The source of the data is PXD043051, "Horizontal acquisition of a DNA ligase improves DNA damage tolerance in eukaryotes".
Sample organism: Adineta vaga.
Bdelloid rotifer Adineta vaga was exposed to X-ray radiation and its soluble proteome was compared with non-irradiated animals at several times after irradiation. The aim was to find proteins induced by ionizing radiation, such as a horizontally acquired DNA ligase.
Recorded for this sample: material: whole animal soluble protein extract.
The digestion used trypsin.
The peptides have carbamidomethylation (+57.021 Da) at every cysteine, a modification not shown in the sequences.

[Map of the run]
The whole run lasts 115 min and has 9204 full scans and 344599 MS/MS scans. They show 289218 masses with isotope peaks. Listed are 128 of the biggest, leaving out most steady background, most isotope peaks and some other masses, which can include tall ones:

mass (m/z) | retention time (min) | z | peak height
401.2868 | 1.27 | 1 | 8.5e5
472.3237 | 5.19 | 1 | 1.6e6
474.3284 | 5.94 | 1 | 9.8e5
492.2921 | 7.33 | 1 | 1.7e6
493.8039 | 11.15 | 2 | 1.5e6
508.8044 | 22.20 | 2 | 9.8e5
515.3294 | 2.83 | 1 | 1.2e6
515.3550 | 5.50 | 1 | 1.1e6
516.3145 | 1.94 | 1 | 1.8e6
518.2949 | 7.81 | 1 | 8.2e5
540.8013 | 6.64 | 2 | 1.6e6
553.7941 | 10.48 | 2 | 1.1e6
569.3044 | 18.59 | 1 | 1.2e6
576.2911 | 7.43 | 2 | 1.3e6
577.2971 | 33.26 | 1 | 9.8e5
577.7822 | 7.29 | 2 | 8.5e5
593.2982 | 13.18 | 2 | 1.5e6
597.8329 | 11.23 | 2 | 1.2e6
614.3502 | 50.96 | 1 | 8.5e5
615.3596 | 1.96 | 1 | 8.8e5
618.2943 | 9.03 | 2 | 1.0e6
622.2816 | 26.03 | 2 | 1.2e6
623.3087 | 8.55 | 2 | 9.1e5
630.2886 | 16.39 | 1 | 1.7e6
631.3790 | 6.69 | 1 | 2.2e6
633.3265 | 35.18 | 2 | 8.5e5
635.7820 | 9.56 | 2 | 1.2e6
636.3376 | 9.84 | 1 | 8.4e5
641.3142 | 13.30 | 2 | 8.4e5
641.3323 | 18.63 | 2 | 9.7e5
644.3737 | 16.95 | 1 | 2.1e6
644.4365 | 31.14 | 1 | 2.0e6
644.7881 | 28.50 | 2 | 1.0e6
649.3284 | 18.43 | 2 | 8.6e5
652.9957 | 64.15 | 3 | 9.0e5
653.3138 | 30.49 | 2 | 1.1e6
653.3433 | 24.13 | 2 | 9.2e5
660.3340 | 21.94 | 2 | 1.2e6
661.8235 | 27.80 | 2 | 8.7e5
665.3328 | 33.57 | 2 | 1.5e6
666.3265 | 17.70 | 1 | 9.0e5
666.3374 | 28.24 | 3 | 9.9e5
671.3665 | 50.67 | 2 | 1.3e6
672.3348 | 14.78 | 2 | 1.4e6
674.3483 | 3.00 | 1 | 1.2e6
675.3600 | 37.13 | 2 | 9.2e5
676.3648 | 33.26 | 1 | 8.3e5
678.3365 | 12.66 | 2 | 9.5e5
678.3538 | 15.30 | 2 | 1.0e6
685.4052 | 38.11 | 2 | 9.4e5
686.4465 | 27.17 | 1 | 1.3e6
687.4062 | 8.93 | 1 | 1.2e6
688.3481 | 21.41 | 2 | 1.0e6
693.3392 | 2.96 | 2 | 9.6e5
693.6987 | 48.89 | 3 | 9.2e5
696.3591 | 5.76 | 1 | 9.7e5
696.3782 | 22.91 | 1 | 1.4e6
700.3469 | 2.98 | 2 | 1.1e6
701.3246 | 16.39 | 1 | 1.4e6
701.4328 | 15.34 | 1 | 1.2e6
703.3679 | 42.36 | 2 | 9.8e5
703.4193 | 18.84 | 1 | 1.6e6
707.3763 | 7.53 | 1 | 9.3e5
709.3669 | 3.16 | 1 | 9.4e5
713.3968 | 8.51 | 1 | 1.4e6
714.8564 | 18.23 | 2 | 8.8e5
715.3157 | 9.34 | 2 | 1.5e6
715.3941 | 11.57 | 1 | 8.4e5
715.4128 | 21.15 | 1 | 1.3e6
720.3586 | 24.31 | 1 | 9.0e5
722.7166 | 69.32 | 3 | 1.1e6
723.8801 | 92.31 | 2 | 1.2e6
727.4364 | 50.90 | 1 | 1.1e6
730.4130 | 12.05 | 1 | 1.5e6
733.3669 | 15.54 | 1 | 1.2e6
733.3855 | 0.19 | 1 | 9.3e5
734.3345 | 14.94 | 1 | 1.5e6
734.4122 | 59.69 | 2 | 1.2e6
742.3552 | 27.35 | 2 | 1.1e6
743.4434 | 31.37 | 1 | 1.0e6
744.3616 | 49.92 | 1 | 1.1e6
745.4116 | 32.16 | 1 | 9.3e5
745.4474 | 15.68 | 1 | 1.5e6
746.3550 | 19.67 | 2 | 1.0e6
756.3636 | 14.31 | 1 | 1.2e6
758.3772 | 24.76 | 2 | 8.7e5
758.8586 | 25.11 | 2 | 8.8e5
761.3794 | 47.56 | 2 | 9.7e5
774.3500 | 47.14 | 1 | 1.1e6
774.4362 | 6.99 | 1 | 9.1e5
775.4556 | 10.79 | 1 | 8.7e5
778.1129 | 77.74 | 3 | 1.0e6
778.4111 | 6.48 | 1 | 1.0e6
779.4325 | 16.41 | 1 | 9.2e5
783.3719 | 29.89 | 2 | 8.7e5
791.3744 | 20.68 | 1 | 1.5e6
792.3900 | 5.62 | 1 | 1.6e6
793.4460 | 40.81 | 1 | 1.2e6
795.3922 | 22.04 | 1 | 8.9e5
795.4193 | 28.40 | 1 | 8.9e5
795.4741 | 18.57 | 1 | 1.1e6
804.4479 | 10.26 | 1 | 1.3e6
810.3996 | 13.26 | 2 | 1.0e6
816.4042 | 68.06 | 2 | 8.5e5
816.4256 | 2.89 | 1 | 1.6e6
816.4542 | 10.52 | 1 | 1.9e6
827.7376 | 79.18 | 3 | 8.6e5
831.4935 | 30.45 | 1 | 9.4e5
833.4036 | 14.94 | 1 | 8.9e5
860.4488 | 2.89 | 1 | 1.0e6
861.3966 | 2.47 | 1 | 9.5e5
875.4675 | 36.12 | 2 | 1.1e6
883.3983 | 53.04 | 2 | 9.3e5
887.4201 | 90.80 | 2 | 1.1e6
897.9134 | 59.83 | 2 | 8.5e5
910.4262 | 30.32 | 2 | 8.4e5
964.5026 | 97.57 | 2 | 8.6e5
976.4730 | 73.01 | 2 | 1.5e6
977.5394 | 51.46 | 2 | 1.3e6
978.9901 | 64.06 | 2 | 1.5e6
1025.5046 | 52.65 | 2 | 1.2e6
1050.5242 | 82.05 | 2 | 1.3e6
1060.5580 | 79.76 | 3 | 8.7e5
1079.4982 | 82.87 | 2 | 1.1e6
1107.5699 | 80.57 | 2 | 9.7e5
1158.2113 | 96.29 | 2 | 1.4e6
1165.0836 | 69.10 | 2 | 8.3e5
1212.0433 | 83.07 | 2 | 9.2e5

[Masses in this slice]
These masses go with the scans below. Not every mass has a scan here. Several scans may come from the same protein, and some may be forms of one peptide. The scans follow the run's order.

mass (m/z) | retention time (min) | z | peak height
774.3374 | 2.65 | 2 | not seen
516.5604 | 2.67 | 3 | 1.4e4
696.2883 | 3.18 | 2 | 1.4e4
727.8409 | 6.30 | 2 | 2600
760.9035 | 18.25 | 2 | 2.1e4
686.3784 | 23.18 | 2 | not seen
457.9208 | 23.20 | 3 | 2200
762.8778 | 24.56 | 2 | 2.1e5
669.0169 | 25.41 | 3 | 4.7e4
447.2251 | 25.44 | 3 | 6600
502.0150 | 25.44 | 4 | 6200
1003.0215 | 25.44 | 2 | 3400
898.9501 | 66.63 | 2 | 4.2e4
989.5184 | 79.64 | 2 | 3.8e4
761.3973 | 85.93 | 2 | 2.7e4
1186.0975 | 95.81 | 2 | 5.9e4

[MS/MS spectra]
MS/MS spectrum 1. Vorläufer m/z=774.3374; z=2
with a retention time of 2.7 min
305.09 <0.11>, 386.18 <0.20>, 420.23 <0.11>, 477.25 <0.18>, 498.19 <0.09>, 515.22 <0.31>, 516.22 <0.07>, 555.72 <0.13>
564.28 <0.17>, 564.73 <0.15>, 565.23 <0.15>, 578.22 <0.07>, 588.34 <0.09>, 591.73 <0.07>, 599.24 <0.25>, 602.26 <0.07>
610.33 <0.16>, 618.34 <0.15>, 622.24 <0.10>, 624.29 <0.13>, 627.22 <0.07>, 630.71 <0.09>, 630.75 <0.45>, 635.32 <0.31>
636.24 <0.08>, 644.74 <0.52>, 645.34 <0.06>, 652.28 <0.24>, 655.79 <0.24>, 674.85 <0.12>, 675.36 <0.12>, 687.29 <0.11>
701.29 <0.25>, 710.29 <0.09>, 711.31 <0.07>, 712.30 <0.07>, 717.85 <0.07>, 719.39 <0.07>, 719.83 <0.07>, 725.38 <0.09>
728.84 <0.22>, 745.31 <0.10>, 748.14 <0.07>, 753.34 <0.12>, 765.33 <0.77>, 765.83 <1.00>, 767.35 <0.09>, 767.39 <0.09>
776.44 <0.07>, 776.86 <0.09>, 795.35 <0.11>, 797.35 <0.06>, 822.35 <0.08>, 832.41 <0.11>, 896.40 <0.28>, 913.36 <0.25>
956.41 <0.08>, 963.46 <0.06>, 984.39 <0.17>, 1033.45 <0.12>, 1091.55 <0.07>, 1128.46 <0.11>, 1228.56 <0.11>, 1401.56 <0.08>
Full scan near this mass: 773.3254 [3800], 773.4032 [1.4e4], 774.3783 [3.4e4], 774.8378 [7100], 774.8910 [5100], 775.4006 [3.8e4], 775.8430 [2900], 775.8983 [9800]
Fragment annotation:
305.09  int(SGC)
386.18  b3
420.23  y3
477.25  y4
498.19  b4-NH3
515.22  b4
555.72  b10-H2O^2
564.28  y5
564.73  b10^2
624.29  a5
630.75  y11-NH3^2
635.32  y6
636.24  b11-NH3^2
644.74  b11^2
652.28  b5
687.29  y12-H2O^2
701.29  b12^2
753.34  b6
765.33  prec-H2O^2
765.83  prec-NH3^2
795.35  y7
896.40  y8
913.36  b7
956.41  a8
984.39  b8
1033.45  y9
1128.46  b10
1401.56  b12
Rank 1: RNDEHTCASGCLK
Est. probability: 0.50
Runners-up: RNDEHTCASGCIK - 0.50
These differ only by I and L, which have the same mass.

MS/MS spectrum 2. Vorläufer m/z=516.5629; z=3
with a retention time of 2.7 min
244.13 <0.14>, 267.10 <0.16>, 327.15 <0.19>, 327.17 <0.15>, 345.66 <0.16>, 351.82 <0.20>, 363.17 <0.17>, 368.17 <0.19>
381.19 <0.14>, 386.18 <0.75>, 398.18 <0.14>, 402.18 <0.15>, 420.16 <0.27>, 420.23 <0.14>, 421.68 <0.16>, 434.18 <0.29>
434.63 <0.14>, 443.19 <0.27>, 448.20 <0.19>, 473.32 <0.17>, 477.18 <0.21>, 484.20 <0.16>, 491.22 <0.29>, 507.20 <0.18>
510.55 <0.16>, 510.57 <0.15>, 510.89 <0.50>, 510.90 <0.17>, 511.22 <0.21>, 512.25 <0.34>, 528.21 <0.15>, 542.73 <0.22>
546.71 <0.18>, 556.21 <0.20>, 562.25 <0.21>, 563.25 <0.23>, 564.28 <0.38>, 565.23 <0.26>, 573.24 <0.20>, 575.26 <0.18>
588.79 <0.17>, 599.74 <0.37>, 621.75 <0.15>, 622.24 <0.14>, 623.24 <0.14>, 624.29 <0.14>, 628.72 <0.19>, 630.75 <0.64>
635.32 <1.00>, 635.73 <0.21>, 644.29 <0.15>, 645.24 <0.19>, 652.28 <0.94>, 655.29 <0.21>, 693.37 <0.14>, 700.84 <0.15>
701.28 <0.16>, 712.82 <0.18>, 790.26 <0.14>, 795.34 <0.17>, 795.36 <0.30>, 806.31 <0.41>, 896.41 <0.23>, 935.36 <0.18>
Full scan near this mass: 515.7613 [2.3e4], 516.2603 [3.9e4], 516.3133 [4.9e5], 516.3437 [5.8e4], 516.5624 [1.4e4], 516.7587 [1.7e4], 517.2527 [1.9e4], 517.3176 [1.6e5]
Fragment annotation:
368.17  b3-H2O
386.18  b3
398.18  y7^2
420.23  y3
510.89  prec-NH3^3
556.21  b10-NH3^2
564.28  y5
573.24  y10-NH3^2
624.29  a5
630.75  y11-NH3^2
635.32  y6
635.73  b11-H2O^2
652.28  b5
701.28  b12^2
795.34  y7
896.41  y8
Rank 1: RNDEHTCASGCLK
Est. probability: 0.50
Runners-up: RNDEHTCASGCIK - 0.50
These differ only by I and L, which have the same mass.

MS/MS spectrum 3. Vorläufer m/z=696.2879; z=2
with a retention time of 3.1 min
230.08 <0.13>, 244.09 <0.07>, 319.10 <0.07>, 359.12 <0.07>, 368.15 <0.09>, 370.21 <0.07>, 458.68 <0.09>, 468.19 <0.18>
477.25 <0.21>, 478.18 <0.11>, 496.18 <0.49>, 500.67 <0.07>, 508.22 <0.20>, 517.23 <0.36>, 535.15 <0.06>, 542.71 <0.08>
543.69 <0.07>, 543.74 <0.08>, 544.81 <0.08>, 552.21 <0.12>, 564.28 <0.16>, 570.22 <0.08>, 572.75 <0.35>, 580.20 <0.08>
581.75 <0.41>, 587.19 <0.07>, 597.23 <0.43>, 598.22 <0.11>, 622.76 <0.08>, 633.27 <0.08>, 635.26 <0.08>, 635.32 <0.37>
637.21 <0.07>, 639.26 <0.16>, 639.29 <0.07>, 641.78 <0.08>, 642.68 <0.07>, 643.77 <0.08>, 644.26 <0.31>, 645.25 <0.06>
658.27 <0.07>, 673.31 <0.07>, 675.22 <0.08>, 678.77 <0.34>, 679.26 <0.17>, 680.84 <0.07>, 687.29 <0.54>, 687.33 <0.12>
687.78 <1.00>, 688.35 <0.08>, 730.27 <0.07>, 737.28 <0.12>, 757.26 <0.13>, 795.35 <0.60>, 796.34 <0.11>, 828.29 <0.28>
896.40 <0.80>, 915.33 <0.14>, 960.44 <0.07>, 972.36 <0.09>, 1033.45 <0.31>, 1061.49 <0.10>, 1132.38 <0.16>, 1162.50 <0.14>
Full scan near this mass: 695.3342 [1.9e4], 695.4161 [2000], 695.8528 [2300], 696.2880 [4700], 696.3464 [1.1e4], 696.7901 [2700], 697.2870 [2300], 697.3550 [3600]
Fragment annotation:
230.08  b2
359.12  b3
468.19  a4
477.25  y4
478.18  b4-H2O
496.18  b4
508.22  y9-H2O^2
517.23  y9^2
564.28  y5
572.75  y10-H2O^2
580.20  b5-NH3
581.75  y10^2
597.23  b5
635.32  y6
639.26  y11^2
687.29  prec-H2O^2
687.78  prec-NH3^2
757.26  b6
795.35  y7
828.29  b7
896.40  y8
915.33  b8
972.36  b9
1033.45  y9
1132.38  b10
1162.50  y10
Rank 1: NDEHTCASGCLK
Est. probability: 0.50
Runners-up: NDEHTCASGCIK - 0.50
These differ only by I and L, which have the same mass.

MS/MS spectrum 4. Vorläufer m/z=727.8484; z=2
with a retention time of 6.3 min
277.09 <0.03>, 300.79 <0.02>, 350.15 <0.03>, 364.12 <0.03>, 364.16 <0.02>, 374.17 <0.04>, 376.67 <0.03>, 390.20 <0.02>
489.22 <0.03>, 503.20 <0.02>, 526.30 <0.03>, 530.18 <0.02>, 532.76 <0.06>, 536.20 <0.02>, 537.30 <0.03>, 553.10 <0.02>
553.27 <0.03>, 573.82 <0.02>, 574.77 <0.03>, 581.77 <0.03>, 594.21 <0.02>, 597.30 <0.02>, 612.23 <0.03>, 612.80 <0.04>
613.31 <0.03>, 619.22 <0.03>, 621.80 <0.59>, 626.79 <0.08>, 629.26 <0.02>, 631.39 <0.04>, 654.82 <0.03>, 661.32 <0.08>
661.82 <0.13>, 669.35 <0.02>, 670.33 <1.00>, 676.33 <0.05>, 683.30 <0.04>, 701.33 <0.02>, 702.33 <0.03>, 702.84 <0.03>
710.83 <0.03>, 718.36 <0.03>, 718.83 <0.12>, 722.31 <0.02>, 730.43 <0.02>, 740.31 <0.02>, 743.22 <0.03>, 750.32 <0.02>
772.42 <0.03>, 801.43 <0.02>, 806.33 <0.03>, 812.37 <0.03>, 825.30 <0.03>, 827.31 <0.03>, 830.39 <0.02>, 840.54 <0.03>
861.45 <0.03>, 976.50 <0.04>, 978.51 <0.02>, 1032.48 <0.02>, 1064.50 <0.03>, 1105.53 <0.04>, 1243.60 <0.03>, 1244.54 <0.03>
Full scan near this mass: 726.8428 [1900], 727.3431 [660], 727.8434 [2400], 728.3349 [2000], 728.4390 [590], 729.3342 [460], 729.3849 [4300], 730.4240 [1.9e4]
Fragment annotation:
364.16  int(PHE)
390.20  y3
553.27  y9^2
594.21  b5
612.80  y10-H2O^2
621.80  y10^2
631.39  y5
661.32  y11-H2O^2
661.82  y11-NH3^2
670.33  y11^2
718.83  prec-H2O^2
861.45  y7
976.50  y8
1105.53  y9
Rank 1: DPHEDETKLNEK
Est. probability: 0.95
Runners-up: none

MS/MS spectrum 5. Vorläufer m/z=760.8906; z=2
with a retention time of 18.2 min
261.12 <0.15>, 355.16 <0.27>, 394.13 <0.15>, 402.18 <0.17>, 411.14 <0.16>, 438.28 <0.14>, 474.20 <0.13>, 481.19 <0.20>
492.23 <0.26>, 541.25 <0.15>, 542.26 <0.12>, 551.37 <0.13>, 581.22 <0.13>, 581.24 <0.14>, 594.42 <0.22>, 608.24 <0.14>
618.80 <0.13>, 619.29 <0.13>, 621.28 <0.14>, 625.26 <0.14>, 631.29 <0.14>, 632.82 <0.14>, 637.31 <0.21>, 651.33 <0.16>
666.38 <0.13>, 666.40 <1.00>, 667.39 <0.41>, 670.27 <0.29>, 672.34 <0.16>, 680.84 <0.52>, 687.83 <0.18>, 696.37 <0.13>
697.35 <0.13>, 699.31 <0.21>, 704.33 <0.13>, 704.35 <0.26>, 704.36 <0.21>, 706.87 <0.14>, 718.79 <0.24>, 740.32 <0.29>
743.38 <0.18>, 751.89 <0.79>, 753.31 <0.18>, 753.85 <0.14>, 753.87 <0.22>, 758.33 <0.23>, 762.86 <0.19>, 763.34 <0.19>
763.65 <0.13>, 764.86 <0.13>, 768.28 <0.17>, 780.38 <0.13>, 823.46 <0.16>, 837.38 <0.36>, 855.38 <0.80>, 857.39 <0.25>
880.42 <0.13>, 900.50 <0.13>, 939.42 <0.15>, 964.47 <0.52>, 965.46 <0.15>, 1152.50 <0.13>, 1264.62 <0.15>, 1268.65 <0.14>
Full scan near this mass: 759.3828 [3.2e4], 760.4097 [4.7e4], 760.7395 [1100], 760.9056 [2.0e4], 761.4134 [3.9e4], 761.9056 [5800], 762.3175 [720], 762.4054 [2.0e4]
Fragment annotation:
438.28  int(PAIR)
492.23  y4
551.37  b5
621.28  y5
637.31  b11^2
666.40  b6
687.83  b12^2
704.35  y12^2
740.32  y6-H2O
751.89  prec-H2O^2
758.33  y6
837.38  y7-H2O
855.38  y7
900.50  b8
Rank 1: IPAIRDPHEDETK
Est. probability: 0.98
Runners-up: none

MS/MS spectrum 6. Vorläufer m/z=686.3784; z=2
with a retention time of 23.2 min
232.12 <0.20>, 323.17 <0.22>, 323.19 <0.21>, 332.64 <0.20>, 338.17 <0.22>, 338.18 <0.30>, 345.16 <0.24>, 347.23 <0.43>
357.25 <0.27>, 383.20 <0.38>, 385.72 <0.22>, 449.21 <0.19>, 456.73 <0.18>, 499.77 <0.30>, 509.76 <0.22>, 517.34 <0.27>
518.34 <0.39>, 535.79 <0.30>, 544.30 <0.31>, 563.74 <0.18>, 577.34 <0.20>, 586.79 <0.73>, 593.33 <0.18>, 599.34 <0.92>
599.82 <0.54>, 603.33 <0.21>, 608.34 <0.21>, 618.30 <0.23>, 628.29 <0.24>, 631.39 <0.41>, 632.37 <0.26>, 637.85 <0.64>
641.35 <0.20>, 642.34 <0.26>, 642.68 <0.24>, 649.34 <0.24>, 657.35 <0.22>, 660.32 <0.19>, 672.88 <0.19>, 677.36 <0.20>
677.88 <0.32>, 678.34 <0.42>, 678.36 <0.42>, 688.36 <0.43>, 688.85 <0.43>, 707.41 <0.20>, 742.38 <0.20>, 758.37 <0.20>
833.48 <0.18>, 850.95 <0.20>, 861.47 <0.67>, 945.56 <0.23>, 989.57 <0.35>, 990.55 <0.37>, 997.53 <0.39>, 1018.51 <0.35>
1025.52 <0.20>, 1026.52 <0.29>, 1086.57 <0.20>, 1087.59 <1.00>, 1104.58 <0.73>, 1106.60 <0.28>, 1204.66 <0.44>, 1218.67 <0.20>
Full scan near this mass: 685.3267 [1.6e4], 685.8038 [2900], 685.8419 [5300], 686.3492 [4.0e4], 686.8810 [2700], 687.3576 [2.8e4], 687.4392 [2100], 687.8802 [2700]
Fragment annotation:
347.23  y3
383.20  b4
456.73  b9^2
517.34  y5
593.33  y11-H2O^2
631.39  y6
637.85  y12^2
677.36  prec-H2O^2
677.88  prec-NH3^2
861.47  y8
989.57  y9
997.53  a10
1025.52  b10
1086.57  y10-H2O
1104.58  y10
Rank 1: PAVDKTENGLLSK
Est. probability: 0.99
Runners-up: none

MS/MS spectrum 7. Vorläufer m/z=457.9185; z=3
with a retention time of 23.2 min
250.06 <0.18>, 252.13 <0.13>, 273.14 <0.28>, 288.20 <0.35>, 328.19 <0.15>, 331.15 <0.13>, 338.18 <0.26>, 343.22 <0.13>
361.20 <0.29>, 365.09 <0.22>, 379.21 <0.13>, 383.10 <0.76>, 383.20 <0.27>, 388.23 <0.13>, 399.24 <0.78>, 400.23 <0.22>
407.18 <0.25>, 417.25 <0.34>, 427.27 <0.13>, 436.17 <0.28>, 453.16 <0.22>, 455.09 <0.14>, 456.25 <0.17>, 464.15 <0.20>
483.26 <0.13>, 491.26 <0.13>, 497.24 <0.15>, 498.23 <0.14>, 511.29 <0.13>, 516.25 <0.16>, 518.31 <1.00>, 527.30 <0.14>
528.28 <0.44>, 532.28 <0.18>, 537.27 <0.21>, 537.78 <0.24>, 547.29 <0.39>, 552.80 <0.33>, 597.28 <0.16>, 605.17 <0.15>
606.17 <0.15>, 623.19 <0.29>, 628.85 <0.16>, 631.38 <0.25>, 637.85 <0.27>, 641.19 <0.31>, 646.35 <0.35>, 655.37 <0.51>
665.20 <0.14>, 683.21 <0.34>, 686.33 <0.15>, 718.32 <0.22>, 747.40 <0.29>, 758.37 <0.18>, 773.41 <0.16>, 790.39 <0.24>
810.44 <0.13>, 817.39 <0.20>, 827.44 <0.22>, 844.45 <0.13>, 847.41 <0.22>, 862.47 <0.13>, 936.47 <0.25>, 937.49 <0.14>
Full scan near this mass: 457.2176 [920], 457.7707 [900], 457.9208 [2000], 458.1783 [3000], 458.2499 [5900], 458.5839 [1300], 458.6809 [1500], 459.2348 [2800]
Same neutral mass as scan 6, at another charge and at about the same time. The peaks in common include scan 6's b4, y6 and y12^2.
Fragment annotation:
383.20  b4
511.29  b5
552.80  y10^2
628.85  y12-H2O^2
631.38  y6
637.85  y12^2
844.45  y8-NH3
Rank 1: PAVDKTENGLLSK
Est. probability: 0.85
Runners-up: none

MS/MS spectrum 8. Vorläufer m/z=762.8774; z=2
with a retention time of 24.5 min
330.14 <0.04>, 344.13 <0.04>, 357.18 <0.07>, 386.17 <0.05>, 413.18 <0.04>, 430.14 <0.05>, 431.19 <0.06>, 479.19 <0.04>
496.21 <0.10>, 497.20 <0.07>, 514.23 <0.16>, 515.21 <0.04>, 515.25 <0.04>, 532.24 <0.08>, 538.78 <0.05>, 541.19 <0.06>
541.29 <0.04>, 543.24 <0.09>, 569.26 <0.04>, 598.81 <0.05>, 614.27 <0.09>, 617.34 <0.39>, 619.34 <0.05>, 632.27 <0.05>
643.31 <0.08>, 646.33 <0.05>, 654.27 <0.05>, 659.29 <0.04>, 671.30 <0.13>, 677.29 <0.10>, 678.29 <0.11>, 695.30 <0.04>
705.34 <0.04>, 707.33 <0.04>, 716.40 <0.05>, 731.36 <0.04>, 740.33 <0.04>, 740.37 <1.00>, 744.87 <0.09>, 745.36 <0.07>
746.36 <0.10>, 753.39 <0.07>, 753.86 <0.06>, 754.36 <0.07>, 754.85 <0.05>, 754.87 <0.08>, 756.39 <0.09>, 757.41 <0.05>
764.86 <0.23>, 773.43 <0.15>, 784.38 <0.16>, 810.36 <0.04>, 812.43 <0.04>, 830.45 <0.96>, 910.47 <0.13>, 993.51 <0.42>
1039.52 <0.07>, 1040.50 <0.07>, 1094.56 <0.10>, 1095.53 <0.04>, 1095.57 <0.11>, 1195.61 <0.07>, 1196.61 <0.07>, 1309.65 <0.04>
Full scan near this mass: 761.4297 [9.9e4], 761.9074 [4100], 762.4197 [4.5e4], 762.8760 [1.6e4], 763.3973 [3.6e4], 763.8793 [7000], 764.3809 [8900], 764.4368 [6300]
Fragment annotation:
330.14  b3
413.18  b4-H2O
431.19  b4
514.23  b5-H2O
515.21  b5-NH3
532.24  b5
538.78  y11-H2O^2
617.34  y6
646.33  y13-H2O^2
677.29  b6-H2O
678.29  b6-NH3
695.30  b6
716.40  y7
753.86  prec-H2O^2
754.36  prec-NH3^2
756.39  y8-NH3
773.43  y8
812.43  y9-H2O
830.45  y9
993.51  y10
1094.56  y11
1095.57  y11 iso1
1195.61  y12
1196.61  y12 iso1
1309.65  y13
Rank 1: SQNTTYGGVSGNAIR
Est. probability: 0.99
Runners-up: none

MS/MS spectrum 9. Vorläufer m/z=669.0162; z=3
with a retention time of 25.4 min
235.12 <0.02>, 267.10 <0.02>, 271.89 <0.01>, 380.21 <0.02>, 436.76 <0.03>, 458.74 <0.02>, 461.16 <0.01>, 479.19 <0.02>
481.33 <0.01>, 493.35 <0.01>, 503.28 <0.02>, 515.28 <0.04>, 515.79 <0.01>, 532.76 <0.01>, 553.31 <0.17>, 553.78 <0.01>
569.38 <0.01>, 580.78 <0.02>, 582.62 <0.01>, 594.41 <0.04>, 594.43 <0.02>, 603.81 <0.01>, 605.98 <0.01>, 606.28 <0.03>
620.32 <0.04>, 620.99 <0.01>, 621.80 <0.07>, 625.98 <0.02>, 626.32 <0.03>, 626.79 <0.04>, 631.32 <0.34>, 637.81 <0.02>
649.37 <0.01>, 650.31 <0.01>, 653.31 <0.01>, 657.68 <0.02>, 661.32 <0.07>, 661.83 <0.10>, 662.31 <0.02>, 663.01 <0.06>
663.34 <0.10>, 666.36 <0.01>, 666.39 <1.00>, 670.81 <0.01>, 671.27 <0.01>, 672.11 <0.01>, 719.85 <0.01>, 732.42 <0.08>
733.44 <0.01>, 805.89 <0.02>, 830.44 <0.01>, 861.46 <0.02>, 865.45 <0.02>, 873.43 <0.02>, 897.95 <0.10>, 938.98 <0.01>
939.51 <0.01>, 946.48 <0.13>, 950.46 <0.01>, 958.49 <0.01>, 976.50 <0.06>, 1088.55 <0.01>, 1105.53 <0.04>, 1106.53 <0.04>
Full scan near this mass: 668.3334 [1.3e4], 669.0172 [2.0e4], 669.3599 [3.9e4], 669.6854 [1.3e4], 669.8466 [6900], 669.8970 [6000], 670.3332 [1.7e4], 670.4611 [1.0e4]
Against scan 5, the neutral mass is about 484.26 Da heavier. The peaks in common include that scan's b6. Shifted by that mass, divided by the ion's charge: scan 5's y4 to 976.50 (y8 here), y5 to 1105.53 (y9 here), y12^2 to 946.48 (y16^2 here).
Fragment annotation:
235.12  int(PH)
503.28  y4
515.28  b9^2
553.31  int(PAIRD)
621.80  y10^2
631.32  y16^3
649.37  b6-NH3
661.32  y11-H2O^2
661.83  y11-H2O^2 iso1
663.01  prec-H2O^3
663.34  prec-NH3^3
666.39  b6
732.42  y6
805.89  y13^2
861.46  y7
865.45  b15^2
897.95  y15^2
946.48  y16^2
976.50  y8
1105.53  y9
1106.53  y9 iso1
Rank 1: IPAIRDPHEDETKLNEK
Est. probability: 0.99
Runners-up: none

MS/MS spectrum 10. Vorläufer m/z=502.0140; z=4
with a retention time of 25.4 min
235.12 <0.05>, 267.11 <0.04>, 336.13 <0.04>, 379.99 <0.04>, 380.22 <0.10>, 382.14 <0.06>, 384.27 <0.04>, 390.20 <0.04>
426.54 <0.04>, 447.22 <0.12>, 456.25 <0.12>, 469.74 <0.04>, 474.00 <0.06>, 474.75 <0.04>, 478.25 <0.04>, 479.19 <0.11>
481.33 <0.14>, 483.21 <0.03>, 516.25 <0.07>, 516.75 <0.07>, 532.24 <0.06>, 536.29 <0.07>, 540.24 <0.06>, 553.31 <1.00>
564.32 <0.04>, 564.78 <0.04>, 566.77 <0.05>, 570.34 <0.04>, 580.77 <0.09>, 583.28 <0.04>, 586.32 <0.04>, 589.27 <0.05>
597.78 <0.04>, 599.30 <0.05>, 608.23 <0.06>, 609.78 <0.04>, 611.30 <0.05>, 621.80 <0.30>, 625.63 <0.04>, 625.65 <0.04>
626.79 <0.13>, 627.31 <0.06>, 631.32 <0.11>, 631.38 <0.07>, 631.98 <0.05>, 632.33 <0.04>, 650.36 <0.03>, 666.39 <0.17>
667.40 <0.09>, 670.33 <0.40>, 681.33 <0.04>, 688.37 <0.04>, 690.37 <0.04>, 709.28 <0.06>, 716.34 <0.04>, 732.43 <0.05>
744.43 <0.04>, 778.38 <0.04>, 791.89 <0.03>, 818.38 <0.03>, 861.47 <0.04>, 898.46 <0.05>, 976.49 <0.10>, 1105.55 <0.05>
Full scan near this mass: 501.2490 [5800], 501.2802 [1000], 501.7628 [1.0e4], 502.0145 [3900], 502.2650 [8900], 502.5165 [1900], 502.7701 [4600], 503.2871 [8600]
Same neutral mass as scan 9, in a different charge state and at about the same time. Shared peaks include that scan's b6, y6, y7, y8, y9, y10^2 and y16^3.
Fragment annotation:
382.14  int(HED)
390.20  y3
447.22  y11^3
456.25  int(AIRD)
479.19  int(DPHE)
553.31  int(PAIRD)
608.23  int(PHEDE)
621.80  y10^2
631.32  y16^3
631.38  y5
650.36  int(PAIRDP)
666.39  b6
670.33  y11^2
709.28  int(PHEDET)
732.43  y6
861.47  y7
976.49  y8
1105.55  y9
Rank 1: IPAIRDPHEDETKLNEK
Est. probability: 0.99
Runners-up: none

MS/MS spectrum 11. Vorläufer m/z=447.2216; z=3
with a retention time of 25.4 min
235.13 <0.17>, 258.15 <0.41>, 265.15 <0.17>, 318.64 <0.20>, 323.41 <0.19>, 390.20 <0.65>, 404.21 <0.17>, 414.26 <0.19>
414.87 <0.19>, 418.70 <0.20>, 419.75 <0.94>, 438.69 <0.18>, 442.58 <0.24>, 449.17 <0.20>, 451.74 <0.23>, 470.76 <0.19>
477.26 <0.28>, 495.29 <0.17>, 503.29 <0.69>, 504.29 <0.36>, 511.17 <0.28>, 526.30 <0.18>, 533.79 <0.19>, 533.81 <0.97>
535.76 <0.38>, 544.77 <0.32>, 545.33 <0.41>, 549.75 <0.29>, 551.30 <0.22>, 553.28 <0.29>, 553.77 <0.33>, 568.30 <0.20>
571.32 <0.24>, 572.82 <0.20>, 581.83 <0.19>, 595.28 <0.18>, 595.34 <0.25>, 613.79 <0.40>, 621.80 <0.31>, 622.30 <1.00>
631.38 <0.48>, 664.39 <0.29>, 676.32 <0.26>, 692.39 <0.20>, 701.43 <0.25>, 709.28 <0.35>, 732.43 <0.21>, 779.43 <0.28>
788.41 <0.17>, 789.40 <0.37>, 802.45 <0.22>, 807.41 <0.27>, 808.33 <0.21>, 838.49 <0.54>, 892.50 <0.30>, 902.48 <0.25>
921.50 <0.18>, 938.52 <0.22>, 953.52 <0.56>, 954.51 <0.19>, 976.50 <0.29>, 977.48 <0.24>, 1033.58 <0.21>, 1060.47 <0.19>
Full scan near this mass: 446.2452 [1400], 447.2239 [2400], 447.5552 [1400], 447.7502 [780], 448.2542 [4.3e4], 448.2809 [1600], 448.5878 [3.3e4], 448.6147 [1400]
Compared with scan 4, this peptide measures about 115.04 Da lighter. Shared peaks include scan 4's y3, y5, y8 and y10^2.
Fragment annotation:
258.15  y2-H2O
390.20  y3
414.87  y10^3
503.29  y4
544.77  y9-NH3^2
621.80  y10^2
631.38  y5
709.28  b6
732.43  y6
976.50  y8
Rank 1: PHEDETKLNEK
Est. probability: 0.99
Runners-up: none

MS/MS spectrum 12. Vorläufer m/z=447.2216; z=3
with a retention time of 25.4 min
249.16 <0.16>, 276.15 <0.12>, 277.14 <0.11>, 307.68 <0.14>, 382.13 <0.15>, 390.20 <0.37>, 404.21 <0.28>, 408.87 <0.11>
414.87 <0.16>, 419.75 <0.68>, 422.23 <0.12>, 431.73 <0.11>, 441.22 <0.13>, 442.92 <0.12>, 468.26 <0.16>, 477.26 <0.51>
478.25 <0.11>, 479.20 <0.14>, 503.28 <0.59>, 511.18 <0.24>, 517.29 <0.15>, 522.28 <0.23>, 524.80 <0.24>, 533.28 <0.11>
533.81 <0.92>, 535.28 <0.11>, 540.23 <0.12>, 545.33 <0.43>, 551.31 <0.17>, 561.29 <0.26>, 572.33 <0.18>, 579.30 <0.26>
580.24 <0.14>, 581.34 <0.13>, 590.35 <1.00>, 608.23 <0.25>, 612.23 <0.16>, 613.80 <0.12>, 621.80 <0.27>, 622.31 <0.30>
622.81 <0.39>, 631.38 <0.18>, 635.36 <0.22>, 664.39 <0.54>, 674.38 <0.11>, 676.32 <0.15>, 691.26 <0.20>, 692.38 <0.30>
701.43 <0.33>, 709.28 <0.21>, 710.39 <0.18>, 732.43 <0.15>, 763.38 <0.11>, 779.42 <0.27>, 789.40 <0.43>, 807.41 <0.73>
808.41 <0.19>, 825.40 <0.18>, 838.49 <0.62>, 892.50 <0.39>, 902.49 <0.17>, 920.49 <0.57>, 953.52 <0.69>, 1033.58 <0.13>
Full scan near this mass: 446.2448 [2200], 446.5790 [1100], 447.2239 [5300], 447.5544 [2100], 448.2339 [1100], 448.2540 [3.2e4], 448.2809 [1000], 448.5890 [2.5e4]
The same precursor as scan 11 and at about the same time. Recurring here: that scan's b6, y3, y4, y5, y6, y10^2 and y10^3.
Fragment annotation:
276.15  y2
307.68  y5-NH3^2
390.20  y3
414.87  y10^3
422.23  y7-H2O^2
441.22  prec-H2O^3
479.20  b4
503.28  y4
580.24  a5
608.23  b5
621.80  y10^2
622.31  y10^2 iso1
622.81  y10^2 iso2
631.38  y5
691.26  b6-H2O
709.28  b6
732.43  y6
Rank 1: PHEDETKLNEK
Est. probability: 0.99
Runners-up: none

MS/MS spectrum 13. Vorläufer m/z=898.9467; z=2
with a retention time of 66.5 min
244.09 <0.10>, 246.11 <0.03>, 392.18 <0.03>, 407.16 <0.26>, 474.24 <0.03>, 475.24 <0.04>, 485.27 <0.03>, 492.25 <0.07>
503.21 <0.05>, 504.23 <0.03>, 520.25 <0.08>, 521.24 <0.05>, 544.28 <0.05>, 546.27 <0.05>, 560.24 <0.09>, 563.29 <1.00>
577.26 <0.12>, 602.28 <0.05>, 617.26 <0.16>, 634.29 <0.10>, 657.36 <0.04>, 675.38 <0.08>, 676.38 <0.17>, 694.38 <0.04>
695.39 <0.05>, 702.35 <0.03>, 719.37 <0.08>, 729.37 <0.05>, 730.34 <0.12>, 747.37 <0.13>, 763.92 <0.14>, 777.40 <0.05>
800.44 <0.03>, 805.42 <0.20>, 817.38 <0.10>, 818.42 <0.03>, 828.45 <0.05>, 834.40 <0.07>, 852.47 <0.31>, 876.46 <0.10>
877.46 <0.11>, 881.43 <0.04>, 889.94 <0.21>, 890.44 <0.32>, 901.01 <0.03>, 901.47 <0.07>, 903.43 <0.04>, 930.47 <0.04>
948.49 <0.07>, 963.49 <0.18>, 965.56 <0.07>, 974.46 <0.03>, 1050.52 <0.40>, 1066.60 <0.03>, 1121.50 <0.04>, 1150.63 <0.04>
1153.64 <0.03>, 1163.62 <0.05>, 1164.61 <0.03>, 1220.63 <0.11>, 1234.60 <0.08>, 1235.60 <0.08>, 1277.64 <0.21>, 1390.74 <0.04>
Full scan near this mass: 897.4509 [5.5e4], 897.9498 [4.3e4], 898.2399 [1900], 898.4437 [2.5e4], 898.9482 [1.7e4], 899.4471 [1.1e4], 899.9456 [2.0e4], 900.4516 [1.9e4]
Fragment annotation:
244.09  b2
246.11  int(SSA)
392.18  int(DYL)
407.16  b3
492.25  a4
503.21  b4-NH3
520.25  b4
546.27  y4-NH3
560.24  b5-NH3
563.29  y4
577.26  b5
617.26  b6-NH3
634.29  b6
676.38  y5
719.37  a7
729.37  b7-H2O
730.34  b7-NH3
747.37  b7
777.40  y14^2
805.42  y6
817.38  b8-NH3
834.40  b8
876.46  y7
877.46  y7 iso1
889.94  prec-H2O^2
890.44  prec-NH3^2
903.43  b9-H2O
963.49  y8
974.46  b10-H2O
1050.52  y9
1121.50  b11
1163.62  y10
1220.63  y11
1234.60  b12
1235.60  b12 iso1
1277.64  y12
1390.74  y13
Rank 1: QDYLGGLSSAEIPQYR
Est. probability: 0.99
Runners-up: none

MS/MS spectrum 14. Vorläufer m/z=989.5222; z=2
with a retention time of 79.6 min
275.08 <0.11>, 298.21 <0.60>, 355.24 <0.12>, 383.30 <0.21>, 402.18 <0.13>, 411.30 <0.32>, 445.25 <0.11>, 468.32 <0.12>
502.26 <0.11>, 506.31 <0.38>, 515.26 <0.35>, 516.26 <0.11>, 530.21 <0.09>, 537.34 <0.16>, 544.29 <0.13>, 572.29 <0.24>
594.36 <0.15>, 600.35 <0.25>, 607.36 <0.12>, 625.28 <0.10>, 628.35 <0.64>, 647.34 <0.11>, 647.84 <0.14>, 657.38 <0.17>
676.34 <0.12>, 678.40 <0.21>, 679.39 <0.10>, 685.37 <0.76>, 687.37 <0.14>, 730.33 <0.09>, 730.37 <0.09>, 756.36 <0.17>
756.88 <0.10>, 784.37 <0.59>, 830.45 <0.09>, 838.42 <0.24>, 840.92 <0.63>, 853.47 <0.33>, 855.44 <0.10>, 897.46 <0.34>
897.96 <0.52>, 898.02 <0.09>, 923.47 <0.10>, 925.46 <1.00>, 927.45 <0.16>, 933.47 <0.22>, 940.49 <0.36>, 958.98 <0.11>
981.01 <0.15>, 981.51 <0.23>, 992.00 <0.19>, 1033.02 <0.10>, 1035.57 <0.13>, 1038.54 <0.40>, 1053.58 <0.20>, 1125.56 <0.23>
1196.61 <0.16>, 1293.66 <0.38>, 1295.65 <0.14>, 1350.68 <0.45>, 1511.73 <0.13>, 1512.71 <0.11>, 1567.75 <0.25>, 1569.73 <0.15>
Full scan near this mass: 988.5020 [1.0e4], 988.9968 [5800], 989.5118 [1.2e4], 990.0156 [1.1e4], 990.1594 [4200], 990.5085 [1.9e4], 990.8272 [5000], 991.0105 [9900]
Fragment annotation:
298.21  b3
355.24  int(ALIG)
383.30  a4
411.30  b4
468.32  b5
506.31  y4
607.36  y5
628.35  b6
647.34  y12^2
647.84  y12^2 iso1
678.40  y6
685.37  b7
784.37  y15^2
838.42  y7
840.92  y16^2
853.47  b9
897.46  y17^2
897.96  y17^2 iso1
925.46  y8
940.49  b10
981.01  prec-NH3^2
981.51  prec-NH3^2 iso1
1035.57  b11-H2O
1038.54  y9
1053.58  b11
1125.56  y10
1196.61  y11
1293.66  y12
1350.68  y13
1567.75  y15
Rank 1: IALIGCGPASISCATFLAR
Est. probability: 0.99
Runners-up: none

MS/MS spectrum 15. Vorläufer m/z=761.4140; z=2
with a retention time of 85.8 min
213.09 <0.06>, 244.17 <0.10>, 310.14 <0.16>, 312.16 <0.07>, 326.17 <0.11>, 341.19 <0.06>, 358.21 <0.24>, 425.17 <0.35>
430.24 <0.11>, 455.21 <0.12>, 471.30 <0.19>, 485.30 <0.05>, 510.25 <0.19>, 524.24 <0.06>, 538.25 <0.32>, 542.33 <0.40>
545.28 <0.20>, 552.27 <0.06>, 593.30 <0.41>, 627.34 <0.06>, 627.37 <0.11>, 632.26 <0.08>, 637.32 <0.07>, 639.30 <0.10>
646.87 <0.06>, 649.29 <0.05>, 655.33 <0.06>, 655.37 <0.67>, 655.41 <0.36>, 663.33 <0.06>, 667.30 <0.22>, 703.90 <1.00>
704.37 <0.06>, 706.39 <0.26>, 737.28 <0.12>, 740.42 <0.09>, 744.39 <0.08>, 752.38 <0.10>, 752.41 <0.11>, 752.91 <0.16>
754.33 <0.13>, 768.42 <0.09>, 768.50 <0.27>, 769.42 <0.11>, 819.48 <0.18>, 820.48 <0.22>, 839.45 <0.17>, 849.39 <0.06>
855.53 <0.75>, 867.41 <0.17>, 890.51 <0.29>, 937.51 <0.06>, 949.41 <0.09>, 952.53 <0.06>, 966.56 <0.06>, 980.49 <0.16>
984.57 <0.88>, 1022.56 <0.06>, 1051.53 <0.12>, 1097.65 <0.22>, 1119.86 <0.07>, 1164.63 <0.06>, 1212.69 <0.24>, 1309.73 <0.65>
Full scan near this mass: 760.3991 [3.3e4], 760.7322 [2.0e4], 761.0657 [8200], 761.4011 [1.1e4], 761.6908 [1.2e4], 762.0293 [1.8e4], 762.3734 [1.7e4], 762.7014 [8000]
Fragment annotation:
213.09  b2
244.17  y2
310.14  b3
326.17  int(PDI)
341.19  y3-NH3
358.21  y3
425.17  b4
455.21  int(PDIE)
471.30  y4
510.25  a5
538.25  b5
542.33  y5
639.30  a6
649.29  b6-H2O
655.37  y12^2
655.41  y6
667.30  b6
703.90  y13^2
752.41  prec-H2O^2
752.91  prec-H2O^2 iso1
754.33  b7
768.50  y7
849.39  b8-H2O
855.53  y8
867.41  b8
966.56  y9-H2O
980.49  b9
984.57  y9
1051.53  b10
1097.65  y10
1164.63  b11
1212.69  y11
1309.73  y12
Rank 1: DPPDIESLLALNPK
Est. probability: 0.99
Runners-up: none
Probable second peptide in the scan: CVTAISDGGSFGELALIYGTPR [z=3] - y4 430.24, b5 545.28, y5 593.30, y6 706.39, y7 819.48, y8 890.51

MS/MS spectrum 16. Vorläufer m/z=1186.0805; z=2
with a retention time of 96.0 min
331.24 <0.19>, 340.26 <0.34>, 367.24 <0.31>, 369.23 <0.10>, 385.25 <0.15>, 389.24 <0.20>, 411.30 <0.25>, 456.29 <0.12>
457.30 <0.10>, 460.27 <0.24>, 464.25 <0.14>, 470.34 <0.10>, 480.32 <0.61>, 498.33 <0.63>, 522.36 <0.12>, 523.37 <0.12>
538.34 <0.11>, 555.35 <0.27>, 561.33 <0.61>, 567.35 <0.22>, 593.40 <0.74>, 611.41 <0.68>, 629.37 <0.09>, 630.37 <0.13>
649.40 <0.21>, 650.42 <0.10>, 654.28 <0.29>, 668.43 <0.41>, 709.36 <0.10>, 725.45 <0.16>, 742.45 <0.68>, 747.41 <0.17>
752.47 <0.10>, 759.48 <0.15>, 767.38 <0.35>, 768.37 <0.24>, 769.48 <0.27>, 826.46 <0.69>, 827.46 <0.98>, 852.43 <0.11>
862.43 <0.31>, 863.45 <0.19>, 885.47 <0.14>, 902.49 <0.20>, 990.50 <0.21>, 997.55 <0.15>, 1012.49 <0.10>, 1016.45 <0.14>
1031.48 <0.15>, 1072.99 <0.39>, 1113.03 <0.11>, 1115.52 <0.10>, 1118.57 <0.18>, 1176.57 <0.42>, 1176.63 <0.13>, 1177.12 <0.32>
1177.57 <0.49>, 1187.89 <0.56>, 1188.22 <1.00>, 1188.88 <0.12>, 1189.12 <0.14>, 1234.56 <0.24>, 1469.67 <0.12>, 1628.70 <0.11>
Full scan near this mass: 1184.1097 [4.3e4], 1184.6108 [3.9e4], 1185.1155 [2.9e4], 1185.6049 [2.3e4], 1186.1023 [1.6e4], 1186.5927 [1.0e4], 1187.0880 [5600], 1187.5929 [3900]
Fragment annotation:
331.24  y3
340.26  b3
385.25  int(IIAS)
411.30  b4
460.27  y4
470.34  a5
480.32  b5-H2O
498.33  b5
561.33  y5
593.40  b6-H2O
611.41  b6
742.45  b7
747.41  y6
862.43  y7
902.49  b8
990.50  y8
1118.57  b10-H2O
1176.57  prec-H2O^2
1234.56  y10
1628.70  y13
Rank 1: IIIASIMCSFDEQDWTELAK at M+1
Est. probability: 0.90
Runners-up: none
Probable second peptide in the scan: VALITGITGQDGSYLTEFLLEK [z=2] - y3 389.24, b6 555.35, y5 649.40, b7 668.43, b8 769.48

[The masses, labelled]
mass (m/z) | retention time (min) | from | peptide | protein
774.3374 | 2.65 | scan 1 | RNDEHTCASGCLK (I or L uncertain) | Dihydropyrimidine dehydrogenase [NADP(+)] (B2ZF83)
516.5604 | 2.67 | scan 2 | RNDEHTCASGCLK (I or L uncertain) | Dihydropyrimidine dehydrogenase [NADP(+)] (B2ZF83)
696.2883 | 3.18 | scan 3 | NDEHTCASGCLK (I or L uncertain) | Dihydropyrimidine dehydrogenase [NADP(+)] (B2ZF83)
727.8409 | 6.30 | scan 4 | DPHEDETKLNEK | Dihydropyrimidine dehydrogenase [NADP(+)] (B2ZF83)
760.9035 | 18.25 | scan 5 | IPAIRDPHEDETK | Dihydropyrimidine dehydrogenase [NADP(+)] (B2ZF83)
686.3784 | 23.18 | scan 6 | PAVDKTENGLLSK | a variant or close relative of Dihydropyrimidine dehydrogenase [NADP(+)] (B2ZF83)
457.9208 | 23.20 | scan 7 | PAVDKTENGLLSK | a variant or close relative of Dihydropyrimidine dehydrogenase [NADP(+)] (B2ZF83)
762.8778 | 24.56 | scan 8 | SQNTTYGGVSGNAIR | a variant or close relative of Dihydropyrimidine dehydrogenase [NADP(+)] (B2ZF83)
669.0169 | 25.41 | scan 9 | IPAIRDPHEDETKLNEK | Dihydropyrimidine dehydrogenase [NADP(+)] (B2ZF83)
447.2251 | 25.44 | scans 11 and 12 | PHEDETKLNEK | Dihydropyrimidine dehydrogenase [NADP(+)] (B2ZF83)
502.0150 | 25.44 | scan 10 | IPAIRDPHEDETKLNEK | Dihydropyrimidine dehydrogenase [NADP(+)] (B2ZF83)
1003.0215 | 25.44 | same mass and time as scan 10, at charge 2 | IPAIRDPHEDETKLNEK | Dihydropyrimidine dehydrogenase [NADP(+)] (B2ZF83)
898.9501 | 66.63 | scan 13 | QDYLGGLSSAEIPQYR | Dihydropyrimidine dehydrogenase [NADP(+)] (B2ZF83)
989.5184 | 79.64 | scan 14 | IALIGCGPASISCATFLAR | Dihydropyrimidine dehydrogenase [NADP(+)] (B2ZF83)
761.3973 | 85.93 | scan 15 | DPPDIESLLALNPK | Dihydropyrimidine dehydrogenase [NADP(+)] (B2ZF83)
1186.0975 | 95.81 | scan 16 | IIIASIMCSFDEQDWTELAK at M+1 | Dihydropyrimidine dehydrogenase [NADP(+)] (B2ZF83)

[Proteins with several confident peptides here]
- Scans 1, 2, 3, 4, 5, 6, 7, 8, 9, 10, 11, 12, 13, 14, 15 and 16: 12 peptides of Dihydropyrimidine dehydrogenase [NADP(+)] (B2ZF83, Adineta vaga) or of its close relatives.